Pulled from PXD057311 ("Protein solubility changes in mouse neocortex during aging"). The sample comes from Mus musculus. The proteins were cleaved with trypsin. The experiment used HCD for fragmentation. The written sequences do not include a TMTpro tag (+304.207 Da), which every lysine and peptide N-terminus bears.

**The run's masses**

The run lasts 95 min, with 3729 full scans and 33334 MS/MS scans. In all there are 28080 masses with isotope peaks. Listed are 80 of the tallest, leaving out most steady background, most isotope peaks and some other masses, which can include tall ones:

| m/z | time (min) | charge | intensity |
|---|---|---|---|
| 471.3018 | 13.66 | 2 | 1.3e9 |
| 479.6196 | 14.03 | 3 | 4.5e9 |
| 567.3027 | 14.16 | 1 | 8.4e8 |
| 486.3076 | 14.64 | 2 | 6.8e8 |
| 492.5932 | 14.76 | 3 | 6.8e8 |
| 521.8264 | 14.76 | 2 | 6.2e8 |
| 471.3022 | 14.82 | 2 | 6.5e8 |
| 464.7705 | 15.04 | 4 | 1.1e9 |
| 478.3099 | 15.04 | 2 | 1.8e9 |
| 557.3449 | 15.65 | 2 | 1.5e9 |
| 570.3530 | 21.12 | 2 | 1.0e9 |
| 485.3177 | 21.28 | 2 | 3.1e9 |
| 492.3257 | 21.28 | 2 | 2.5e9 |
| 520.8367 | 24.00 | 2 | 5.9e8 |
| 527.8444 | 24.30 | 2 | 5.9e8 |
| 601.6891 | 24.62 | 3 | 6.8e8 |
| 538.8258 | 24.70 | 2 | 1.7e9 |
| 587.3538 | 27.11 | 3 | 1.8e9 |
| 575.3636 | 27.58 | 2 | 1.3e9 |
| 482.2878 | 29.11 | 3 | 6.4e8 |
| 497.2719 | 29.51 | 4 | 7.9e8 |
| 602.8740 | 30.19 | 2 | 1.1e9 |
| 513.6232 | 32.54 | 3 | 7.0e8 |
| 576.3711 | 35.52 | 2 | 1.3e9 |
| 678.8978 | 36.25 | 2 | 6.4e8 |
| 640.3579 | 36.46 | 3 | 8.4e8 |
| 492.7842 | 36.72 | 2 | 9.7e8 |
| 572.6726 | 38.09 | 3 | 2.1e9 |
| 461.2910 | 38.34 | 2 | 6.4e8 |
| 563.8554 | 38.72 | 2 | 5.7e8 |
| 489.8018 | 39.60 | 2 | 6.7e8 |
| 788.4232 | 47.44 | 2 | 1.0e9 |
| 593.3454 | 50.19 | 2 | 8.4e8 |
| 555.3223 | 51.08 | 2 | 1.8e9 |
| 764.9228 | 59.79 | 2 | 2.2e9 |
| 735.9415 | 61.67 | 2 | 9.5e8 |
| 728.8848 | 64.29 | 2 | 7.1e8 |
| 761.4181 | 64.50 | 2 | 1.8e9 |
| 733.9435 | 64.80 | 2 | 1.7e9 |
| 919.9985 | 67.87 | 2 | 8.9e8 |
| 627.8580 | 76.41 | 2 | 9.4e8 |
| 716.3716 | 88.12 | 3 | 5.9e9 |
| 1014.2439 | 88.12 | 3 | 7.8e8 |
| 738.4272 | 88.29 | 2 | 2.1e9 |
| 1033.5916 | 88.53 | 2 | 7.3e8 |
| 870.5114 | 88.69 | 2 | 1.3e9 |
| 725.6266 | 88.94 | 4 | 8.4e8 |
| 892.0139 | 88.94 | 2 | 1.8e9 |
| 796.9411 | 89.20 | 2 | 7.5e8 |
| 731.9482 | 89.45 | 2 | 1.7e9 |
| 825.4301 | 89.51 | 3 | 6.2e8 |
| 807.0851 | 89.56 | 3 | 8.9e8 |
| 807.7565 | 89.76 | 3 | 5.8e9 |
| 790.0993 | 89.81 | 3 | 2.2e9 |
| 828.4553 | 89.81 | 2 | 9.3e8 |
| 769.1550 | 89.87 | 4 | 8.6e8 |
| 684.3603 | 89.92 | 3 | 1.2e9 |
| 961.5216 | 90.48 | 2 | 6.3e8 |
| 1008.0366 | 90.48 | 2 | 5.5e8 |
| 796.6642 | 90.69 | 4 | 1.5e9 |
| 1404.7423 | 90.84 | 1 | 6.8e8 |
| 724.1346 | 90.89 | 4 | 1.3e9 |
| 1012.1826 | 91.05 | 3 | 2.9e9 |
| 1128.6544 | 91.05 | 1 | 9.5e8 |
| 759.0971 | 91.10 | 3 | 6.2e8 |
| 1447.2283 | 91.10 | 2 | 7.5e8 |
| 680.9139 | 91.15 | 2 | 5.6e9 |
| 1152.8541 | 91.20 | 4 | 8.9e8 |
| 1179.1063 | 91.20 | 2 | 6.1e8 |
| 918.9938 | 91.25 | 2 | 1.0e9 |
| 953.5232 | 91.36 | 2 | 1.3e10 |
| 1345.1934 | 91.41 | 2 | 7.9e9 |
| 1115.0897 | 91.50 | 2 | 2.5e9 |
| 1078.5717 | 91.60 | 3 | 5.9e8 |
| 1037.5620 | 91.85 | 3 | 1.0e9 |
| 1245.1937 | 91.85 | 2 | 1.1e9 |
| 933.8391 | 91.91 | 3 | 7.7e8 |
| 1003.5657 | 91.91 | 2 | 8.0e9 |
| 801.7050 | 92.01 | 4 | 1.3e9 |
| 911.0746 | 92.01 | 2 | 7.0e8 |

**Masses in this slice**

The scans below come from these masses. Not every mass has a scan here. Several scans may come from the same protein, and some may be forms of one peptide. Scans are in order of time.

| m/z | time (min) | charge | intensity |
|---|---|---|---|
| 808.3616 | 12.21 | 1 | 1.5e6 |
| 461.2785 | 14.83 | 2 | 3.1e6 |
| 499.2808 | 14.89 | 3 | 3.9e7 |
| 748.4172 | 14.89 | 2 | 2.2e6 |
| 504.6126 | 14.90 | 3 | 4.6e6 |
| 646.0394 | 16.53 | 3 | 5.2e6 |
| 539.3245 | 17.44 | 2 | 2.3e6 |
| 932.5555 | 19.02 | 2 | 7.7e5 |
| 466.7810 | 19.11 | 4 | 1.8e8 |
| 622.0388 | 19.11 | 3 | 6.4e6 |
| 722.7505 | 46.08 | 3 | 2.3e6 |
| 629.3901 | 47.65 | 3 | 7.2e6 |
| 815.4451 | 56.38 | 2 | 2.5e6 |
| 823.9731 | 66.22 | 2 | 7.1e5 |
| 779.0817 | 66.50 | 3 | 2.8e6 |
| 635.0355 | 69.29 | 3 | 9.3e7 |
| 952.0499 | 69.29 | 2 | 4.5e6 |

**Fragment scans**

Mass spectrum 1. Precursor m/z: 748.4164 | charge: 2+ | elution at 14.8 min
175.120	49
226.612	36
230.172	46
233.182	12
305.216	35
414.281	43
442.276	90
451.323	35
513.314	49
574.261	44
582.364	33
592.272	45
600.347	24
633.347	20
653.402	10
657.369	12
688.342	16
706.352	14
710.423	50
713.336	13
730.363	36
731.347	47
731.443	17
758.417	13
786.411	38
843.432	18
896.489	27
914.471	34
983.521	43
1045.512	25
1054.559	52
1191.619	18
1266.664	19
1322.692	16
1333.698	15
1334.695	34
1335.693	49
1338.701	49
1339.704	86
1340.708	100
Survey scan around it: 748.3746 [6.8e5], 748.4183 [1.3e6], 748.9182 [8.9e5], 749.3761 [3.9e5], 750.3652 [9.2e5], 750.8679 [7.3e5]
Fragment assignments:
* 305.216 = tag ion
* 414.281 = a1+
* 442.276 = b1+
* 451.323 = y1+
* 513.314 = b2+
* 582.364 = y2+
* 600.347 = b3+
* 653.402 = y3+
* 657.369 = b4+
* 710.423 = y4+
* 758.417 = a5+
* 786.411 = b5+
* 843.432 = b6+
* 896.489 = y6+
* 914.471 = b7+
* 983.521 = y7+
* 1045.512 = b8+
* 1054.559 = y8+
Shortlist:
1. HASGEGAMK | 99%
From: Guanylate cyclase soluble subunit beta-1 (Gucy1b1, O54865)

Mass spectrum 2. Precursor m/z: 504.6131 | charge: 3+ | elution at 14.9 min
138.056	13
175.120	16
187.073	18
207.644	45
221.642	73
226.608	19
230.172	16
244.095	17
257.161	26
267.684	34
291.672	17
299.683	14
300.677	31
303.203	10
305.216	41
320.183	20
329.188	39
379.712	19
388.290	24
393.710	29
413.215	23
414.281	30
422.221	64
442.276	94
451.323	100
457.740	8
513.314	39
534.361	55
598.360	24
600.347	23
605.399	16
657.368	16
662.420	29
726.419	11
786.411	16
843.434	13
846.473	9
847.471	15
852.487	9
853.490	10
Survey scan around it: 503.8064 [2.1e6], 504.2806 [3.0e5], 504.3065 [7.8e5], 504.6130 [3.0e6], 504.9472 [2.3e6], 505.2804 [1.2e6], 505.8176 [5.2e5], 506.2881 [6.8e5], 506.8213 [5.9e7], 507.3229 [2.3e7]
Compared with scan 1, the neutral mass is about 16.00 Da heavier. Shared peaks include scan 1's b1+, b2+, b3+, b4+, b5+, b6+ and y1+. Shifted by that mass: scan 1's y2+ to 598.360, y4+ to 726.419.
Fragment assignments:
* 187.073 = GE internal
* 221.642 = b1++
* 244.095 = GEG internal
* 257.161 = b2++
* 267.684 = y2-CH4SO++
* 291.672 = b3-H2O++
* 299.683 = y2++
* 300.677 = b3++
* 305.216 = tag ion
* 320.183 = b4-H2O++
* 329.188 = b4++
* 393.710 = b5++
* 413.215 = b6-H2O++
* 414.281 = a1+
* 422.221 = b6++
* 442.276 = b1+
* 451.323 = y1+
* 457.740 = b7++
* 513.314 = b2+
* 534.361 = y2-CH4SO+
* 598.360 = y2+
* 600.347 = b3+
* 605.399 = y3-CH4SO+
* 657.368 = b4+
* 662.420 = y4-CH4SO+
* 726.419 = y4+
* 786.411 = b5+
* 843.434 = b6+
Shortlist:
1. HASGEGAM(+15.99)K | 99%
From: Guanylate cyclase soluble subunit beta-1 (Gucy1b1, O54865)

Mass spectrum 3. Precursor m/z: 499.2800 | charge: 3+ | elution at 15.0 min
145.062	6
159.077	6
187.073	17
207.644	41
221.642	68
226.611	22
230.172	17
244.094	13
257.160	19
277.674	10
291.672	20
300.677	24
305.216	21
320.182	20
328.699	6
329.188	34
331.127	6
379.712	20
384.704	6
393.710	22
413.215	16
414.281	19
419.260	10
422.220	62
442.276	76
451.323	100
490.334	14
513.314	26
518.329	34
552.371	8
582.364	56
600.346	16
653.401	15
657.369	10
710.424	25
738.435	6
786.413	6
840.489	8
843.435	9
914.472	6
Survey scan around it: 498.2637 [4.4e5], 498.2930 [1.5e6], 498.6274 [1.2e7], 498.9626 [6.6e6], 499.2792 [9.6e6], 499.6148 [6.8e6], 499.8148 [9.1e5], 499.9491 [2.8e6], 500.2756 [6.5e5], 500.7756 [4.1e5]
Same neutral mass as scan 1, in a different charge state and at about the same time. Recurring here: scan 1's b4+, b5+, b6+, b7+, y1+, y2+, y3+ and y4+.
Fragment assignments:
* 145.062 = SG internal
* 159.077 = AS internal
* 187.073 = GE internal
* 221.642 = b1++
* 244.094 = GEG internal
* 257.160 = b2++
* 291.672 = b3-H2O++
* 300.677 = b3++
* 305.216 = tag ion
* 320.182 = b4-H2O++
* 329.188 = b4++
* 331.127 = SGEG internal
* 384.704 = b5-H2O++
* 393.710 = b5++
* 413.215 = b6-H2O++
* 414.281 = a1+
* 422.220 = b6++
* 442.276 = b1+
* 451.323 = y1+
* 513.314 = b2+
* 582.364 = y2+
* 600.346 = b3+
* 653.401 = y3+
* 657.369 = b4+
* 710.424 = y4+
* 786.413 = b5+
* 843.435 = b6+
* 914.472 = b7+
Shortlist:
1. HASGEGAMK | 99%
From: Guanylate cyclase soluble subunit beta-1 (Gucy1b1, O54865)

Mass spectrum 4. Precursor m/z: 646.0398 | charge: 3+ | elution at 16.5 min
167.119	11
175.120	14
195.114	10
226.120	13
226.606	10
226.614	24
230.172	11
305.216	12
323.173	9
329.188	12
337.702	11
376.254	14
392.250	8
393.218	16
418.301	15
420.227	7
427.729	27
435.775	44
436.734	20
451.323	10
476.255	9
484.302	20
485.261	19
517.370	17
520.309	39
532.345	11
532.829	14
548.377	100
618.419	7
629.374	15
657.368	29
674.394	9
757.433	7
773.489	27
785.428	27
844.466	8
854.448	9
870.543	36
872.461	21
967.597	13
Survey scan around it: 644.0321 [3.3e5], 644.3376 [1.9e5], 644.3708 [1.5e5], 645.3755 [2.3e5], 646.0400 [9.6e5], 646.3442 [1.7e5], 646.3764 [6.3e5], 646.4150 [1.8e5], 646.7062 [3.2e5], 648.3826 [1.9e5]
Fragment assignments:
* 167.119 = PP-CO internal
* 195.114 = PP internal
* 226.120 = PQ internal
* 305.216 = tag ion
* 323.173 = PPQ internal
* 329.188 = b3++
* 392.250 = b1+
* 393.218 = b4++
* 420.227 = PPPQ internal
* 427.729 = b5-H2O++
* 435.775 = y5++
* 436.734 = b5++
* 451.323 = y1+
* 476.255 = b6-H2O++
* 484.302 = y6++
* 485.261 = b6++
* 520.309 = b2+
* 532.829 = y7++
* 548.377 = y2+
* 629.374 = a3+
* 657.368 = b3+
* 757.433 = a4+
* 773.489 = y4+
* 785.428 = b4+
* 844.466 = a5+
* 854.448 = b5-H2O+
* 870.543 = y5+
* 872.461 = b5+
* 967.597 = y6+
Shortlist:
1. SQHQSPPPPQPK | 99%
From: Polyadenylate-binding protein-interacting protein 1 (Paip1, F6Y616)

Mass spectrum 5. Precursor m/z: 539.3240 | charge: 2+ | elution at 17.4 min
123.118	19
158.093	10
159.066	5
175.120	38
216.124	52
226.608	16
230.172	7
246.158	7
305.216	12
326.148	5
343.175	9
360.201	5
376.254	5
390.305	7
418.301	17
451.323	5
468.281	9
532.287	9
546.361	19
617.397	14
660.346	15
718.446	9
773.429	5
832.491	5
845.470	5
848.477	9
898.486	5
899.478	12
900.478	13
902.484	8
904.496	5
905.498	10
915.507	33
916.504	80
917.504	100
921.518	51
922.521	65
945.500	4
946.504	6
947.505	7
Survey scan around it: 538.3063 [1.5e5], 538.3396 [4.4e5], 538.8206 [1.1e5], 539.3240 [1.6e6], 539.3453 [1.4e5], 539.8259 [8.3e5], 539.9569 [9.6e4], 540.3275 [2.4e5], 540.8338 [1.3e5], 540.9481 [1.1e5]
Fragment assignments:
* 158.093 = y1-NH3+
* 175.120 = y1+
* 246.158 = y2+
* 305.216 = tag ion
* 343.175 = y3-NH3+
* 360.201 = y3+
* 390.305 = a1+
* 418.301 = b1+
* 532.287 = y5+
* 546.361 = b2+
* 617.397 = b3+
* 660.346 = y6+
* 718.446 = b4+
* 832.491 = b5+
Shortlist:
1. LQATNAR | 99%
From: Unconventional myosin-Va (Myo5a, Q99104)

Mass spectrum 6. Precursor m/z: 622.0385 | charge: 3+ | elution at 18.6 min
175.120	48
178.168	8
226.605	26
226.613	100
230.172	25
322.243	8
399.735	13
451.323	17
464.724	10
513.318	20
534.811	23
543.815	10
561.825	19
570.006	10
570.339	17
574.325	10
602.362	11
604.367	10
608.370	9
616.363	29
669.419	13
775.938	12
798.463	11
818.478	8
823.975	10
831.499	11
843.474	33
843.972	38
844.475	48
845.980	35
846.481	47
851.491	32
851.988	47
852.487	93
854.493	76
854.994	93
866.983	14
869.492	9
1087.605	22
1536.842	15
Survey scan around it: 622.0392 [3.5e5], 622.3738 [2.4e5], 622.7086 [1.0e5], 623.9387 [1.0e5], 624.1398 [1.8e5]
Fragment assignments:
* 175.120 = y1+
* 399.735 = y6++
* 513.318 = y4+
* 616.363 = prec-NH3+++
* 669.419 = y5+
* 798.463 = y6+
Shortlist:
1. AKEEERPQIR | 90%
From: Unconventional myosin-Va (Myo5a, Q99104)

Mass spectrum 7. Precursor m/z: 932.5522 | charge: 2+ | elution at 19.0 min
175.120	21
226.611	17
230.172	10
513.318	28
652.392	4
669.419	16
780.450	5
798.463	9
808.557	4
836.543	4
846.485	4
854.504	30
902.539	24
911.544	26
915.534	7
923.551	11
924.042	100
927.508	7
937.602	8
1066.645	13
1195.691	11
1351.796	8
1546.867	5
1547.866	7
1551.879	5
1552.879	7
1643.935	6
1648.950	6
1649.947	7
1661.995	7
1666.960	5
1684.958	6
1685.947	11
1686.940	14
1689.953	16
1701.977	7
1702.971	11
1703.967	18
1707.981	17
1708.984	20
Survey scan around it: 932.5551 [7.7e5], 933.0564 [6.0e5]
The same neutral mass as scan 6, at another charge and at about the same time. The peaks in common include that scan's y1+, y4+, y5+ and y6+.
Fragment assignments:
* 175.120 = y1+
* 513.318 = y4+
* 652.392 = y5-NH3+
* 669.419 = y5+
* 780.450 = y6-H2O+
* 798.463 = y6+
* 808.557 = b2+
* 923.551 = prec-H2O++
* 924.042 = prec-NH3++
* 927.508 = y7+
* 937.602 = b3+
* 1066.645 = b4+
* 1195.691 = b5+
* 1351.796 = b6+
Shortlist:
1. AKEEERPQIR | 99%
From: Unconventional myosin-Va (Myo5a, Q99104)

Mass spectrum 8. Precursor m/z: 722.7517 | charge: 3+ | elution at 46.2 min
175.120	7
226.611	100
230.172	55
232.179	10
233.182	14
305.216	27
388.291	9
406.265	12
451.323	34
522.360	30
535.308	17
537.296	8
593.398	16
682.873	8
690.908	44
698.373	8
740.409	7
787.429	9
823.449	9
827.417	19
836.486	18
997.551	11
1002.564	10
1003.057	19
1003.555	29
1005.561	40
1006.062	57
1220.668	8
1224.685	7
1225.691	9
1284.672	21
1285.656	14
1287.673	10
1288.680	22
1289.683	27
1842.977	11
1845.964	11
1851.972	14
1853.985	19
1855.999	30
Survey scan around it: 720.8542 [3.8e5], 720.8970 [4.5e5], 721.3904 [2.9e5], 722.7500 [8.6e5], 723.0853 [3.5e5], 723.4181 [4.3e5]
Fragment assignments:
* 305.216 = tag ion
* 406.265 = b1+
* 451.323 = y1+
* 522.360 = y2+
* 535.308 = b2+
* 593.398 = y3+
* 698.373 = b3+
* 787.429 = b8++
* 827.417 = b4+
* 836.486 = y5+
Shortlist:
1. TEYEAKDQAAK | 99%
From: Polyadenylate-binding protein-interacting protein 1 (Paip1, F6Y616)

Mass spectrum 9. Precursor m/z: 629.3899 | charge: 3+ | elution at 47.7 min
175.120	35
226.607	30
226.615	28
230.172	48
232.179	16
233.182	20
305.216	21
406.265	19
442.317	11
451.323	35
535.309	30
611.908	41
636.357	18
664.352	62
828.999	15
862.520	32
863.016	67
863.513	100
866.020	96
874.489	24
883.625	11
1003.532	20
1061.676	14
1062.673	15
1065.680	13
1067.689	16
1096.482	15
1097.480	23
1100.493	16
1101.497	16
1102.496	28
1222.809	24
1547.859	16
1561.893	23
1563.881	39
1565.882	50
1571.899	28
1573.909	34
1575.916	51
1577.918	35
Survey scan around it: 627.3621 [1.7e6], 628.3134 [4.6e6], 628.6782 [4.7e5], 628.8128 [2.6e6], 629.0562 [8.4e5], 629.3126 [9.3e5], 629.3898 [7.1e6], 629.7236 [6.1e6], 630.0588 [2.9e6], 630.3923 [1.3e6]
Fragment assignments:
* 305.216 = tag ion
* 406.265 = b1+
* 442.317 = y2++
* 451.323 = y1+
* 535.309 = b2+
* 611.908 = y5++
* 636.357 = a3+
* 664.352 = b3+
* 874.489 = b5+
* 883.625 = y2+
* 1003.532 = b6+
* 1222.809 = y5+
Shortlist:
1. TEEPIEKK | 99%
From: Unconventional myosin-Va (Myo5a, Q99104)

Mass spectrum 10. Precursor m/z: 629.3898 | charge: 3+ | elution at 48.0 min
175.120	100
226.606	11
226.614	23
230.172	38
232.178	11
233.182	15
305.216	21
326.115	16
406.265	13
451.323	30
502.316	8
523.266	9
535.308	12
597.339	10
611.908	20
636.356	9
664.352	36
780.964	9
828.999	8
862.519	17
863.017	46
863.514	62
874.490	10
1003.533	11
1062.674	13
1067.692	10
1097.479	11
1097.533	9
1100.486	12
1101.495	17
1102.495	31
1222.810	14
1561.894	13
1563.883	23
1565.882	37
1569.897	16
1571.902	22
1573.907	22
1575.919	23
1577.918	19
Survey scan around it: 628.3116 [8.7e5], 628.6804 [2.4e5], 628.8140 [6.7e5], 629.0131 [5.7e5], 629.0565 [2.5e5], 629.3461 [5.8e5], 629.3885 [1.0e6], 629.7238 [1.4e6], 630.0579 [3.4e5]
Same precursor as scan 9 and at about the same time. Shared peaks include that scan's b1+, b2+, b3+, b5+, b6+, y1+, y5+ and y5++.
Fragment assignments:
* 305.216 = tag ion
* 406.265 = b1+
* 451.323 = y1+
* 535.308 = b2+
* 611.908 = y5++
* 636.356 = a3+
* 664.352 = b3+
* 874.490 = b5+
* 1003.533 = b6+
* 1222.810 = y5+
Shortlist:
1. TEEPIEKK | 99%
From: Unconventional myosin-Va (Myo5a, Q99104)

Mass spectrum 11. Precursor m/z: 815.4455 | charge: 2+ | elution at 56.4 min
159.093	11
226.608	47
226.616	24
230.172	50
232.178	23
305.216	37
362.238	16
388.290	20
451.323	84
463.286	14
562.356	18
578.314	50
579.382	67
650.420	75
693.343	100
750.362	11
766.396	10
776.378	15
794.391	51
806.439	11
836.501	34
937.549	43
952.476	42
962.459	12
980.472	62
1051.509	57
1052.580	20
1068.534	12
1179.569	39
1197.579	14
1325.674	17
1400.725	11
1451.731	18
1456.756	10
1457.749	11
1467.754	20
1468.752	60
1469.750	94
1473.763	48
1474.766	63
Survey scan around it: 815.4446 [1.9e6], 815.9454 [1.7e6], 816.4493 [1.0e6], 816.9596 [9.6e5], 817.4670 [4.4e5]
Fragment assignments:
* 159.093 = immonium W
* 305.216 = tag ion
* 362.238 = b1+
* 451.323 = y1+
* 463.286 = b2+
* 562.356 = y2-NH3+
* 578.314 = b3+
* 579.382 = y2+
* 650.420 = y3+
* 693.343 = b4+
* 766.396 = a5+
* 776.378 = b5-H2O+
* 794.391 = b5+
* 806.439 = prec-H2O++
* 836.501 = y4+
* 937.549 = y5+
* 952.476 = a6+
* 962.459 = b6-H2O+
* 980.472 = b6+
* 1051.509 = b7+
* 1052.580 = y6+
* 1179.569 = b8+
Shortlist:
1. GTDDTWAQK | 99%
From: Unconventional myosin-Va (Myo5a, Q99104)

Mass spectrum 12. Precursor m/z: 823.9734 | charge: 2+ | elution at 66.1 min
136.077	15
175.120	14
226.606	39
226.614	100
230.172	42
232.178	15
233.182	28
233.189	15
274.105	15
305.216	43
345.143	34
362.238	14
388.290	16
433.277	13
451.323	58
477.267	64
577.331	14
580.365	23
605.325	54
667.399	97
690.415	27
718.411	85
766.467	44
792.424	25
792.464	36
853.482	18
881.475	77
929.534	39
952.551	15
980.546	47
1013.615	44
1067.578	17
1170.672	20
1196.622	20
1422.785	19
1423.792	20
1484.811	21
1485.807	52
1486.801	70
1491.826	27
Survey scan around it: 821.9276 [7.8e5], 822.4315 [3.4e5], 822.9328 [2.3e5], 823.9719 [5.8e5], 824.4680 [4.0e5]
Fragment assignments:
* 136.077 = immonium Y
* 305.216 = tag ion
* 362.238 = b1+
* 451.323 = y1+
* 477.267 = b2+
* 577.331 = a3+
* 580.365 = y2+
* 605.325 = b3+
* 667.399 = y3+
* 690.415 = a4+
* 718.411 = b4+
* 766.467 = y4+
* 853.482 = a5+
* 881.475 = b5+
* 929.534 = y5+
* 952.551 = a6+
* 980.546 = b6+
* 1067.578 = b7+
* 1170.672 = y7+
* 1196.622 = b8+
Shortlist:
1. GDQLYVSEK | 99%
From: Pleckstrin homology domain-containing family O member 1 (Plekho1, Q9JIY0)

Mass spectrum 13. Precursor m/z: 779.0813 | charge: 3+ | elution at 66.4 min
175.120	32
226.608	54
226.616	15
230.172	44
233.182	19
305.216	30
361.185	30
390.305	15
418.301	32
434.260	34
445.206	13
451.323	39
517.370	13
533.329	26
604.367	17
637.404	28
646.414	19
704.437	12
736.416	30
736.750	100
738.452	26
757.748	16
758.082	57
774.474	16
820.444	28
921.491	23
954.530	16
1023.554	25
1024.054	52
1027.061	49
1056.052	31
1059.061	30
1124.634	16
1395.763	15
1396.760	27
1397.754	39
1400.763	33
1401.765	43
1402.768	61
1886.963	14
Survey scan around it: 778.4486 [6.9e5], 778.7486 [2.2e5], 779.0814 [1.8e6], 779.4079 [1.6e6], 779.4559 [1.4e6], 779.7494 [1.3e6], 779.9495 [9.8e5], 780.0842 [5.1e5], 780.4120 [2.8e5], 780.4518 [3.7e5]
Fragment assignments:
* 175.120 = y1+
* 305.216 = tag ion
* 390.305 = a1+
* 418.301 = b1+
* 517.370 = b2+
* 646.414 = b3+
* 757.748 = prec-CH4SO+++
* 774.474 = b4+
Shortlist:
1. IVEQAKEM(+15.99)TETM(+15.99)ER | 90%
From: Unconventional myosin-Va (Myo5a, Q99104)

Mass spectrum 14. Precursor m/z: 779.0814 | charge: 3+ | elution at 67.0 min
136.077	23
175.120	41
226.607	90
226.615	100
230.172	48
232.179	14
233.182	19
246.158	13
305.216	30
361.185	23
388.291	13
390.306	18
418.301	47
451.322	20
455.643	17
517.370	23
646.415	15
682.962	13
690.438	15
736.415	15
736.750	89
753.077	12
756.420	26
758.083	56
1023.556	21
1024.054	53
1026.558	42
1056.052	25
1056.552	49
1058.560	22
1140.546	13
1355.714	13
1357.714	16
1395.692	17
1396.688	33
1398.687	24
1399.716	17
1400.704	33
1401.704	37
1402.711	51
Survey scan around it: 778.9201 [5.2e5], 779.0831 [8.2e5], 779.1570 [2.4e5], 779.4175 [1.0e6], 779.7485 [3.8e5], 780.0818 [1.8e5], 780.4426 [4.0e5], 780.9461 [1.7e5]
Same precursor as scan 13. Shared peaks include that scan's b1+, b2+, b3+ and y1+.
Fragment assignments:
* 175.120 = y1+
* 305.216 = tag ion
* 390.306 = a1+
* 418.301 = b1+
* 517.370 = b2+
* 646.415 = b3+
Shortlist:
1. IVEQAKEM(+15.99)TETM(+15.99)ER | 90%
From: Unconventional myosin-Va (Myo5a, Q99104)

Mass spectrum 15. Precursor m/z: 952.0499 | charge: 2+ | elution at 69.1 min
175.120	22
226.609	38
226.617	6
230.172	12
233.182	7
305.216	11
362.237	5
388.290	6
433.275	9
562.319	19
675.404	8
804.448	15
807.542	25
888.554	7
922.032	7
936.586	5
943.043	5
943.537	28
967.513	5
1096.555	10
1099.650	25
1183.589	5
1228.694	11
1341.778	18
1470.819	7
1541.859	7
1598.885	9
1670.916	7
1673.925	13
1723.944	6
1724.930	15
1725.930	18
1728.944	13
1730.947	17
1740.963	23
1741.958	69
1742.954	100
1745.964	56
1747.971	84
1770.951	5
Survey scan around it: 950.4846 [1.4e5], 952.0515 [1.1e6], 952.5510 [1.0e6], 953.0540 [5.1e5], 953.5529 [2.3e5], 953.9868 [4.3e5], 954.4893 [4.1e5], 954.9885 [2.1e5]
Fragment assignments:
* 175.120 = y1+
* 305.216 = tag ion
* 362.237 = b1+
* 433.275 = b2+
* 562.319 = b3+
* 675.404 = b4+
* 804.448 = b5+
* 807.542 = y4+
* 936.586 = y5+
* 943.043 = prec-H2O++
* 943.537 = prec-NH3++
* 967.513 = b6+
* 1096.555 = b7+
* 1099.650 = y6+
* 1183.589 = b8+
* 1228.694 = y7+
* 1341.778 = y8+
* 1470.819 = y9+
* 1541.859 = y10+
Shortlist:
1. GAELEYESLKR | 99%
From: Unconventional myosin-Va (Myo5a, Q99104)

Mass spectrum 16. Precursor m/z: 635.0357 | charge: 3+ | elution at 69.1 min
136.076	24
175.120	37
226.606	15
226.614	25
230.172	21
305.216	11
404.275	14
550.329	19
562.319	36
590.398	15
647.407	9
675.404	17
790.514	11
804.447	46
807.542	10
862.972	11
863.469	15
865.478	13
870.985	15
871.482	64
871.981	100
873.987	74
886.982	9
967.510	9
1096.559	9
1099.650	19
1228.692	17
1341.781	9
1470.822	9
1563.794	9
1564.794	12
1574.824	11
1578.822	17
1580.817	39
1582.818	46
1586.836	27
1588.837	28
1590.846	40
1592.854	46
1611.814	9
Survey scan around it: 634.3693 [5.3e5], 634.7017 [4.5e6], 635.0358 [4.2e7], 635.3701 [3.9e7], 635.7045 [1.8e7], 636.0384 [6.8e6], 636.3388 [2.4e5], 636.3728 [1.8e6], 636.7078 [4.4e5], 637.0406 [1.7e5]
The same neutral mass as scan 15, in a different charge state and at about the same time. Shared peaks include scan 15's b6+, b7+, y1+, y4+, y6+, y7+, y8+ and y9+.
Fragment assignments:
* 136.076 = immonium Y
* 175.120 = y1+
* 305.216 = tag ion
* 404.275 = y4++
* 550.329 = y6++
* 562.319 = b3+
* 590.398 = y2-NH3+
* 647.407 = a4+
* 675.404 = b4+
* 790.514 = y4-NH3+
* 804.447 = b5+
* 807.542 = y4+
* 967.510 = b6+
* 1096.559 = b7+
* 1099.650 = y6+
* 1228.692 = y7+
* 1341.781 = y8+
* 1470.822 = y9+
Shortlist:
1. GAELEYESLKR | 99%
From: Unconventional myosin-Va (Myo5a, Q99104)

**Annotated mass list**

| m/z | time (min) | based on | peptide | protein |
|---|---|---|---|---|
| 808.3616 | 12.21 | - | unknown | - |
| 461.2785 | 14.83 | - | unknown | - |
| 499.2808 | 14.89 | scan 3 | HASGEGAMK | Gucy1b1 |
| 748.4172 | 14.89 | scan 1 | HASGEGAMK | Gucy1b1 |
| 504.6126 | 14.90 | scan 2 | HASGEGAM(+15.99)K | Gucy1b1 |
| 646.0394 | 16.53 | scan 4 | SQHQSPPPPQPK | Paip1 |
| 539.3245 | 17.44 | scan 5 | LQATNAR | Myo5a |
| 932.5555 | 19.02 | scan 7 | AKEEERPQIR | Myo5a |
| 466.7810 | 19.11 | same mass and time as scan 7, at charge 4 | AKEEERPQIR | Myo5a |
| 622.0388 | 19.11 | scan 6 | AKEEERPQIR | Myo5a |
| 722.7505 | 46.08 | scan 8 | TEYEAKDQAAK | Paip1 |
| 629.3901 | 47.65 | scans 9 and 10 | TEEPIEKK | Myo5a |
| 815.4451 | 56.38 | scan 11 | GTDDTWAQK | Myo5a |
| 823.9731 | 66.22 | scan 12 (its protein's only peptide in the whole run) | GDQLYVSEK | Plekho1 (rests on one peptide) |
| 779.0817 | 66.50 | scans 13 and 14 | IVEQAKEM(+15.99)TETM(+15.99)ER | Myo5a |
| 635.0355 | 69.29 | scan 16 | GAELEYESLKR | Myo5a |
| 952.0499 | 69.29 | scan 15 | GAELEYESLKR | Myo5a |

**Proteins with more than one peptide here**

- Scans 4 and 8: 2 peptides of Polyadenylate-binding protein-interacting protein 1 (Paip1, F6Y616). These scans cover residues 43-54 and 253-263 of its 484 residues.
- Scans 5, 6, 7, 9, 10, 11, 13, 14, 15 and 16: 6 peptides of Unconventional myosin-Va (Myo5a, Q99104). These scans cover residues 394-400, 518-526, 1045-1058, 1140-1147 and 1188-1208 of its 1853 residues.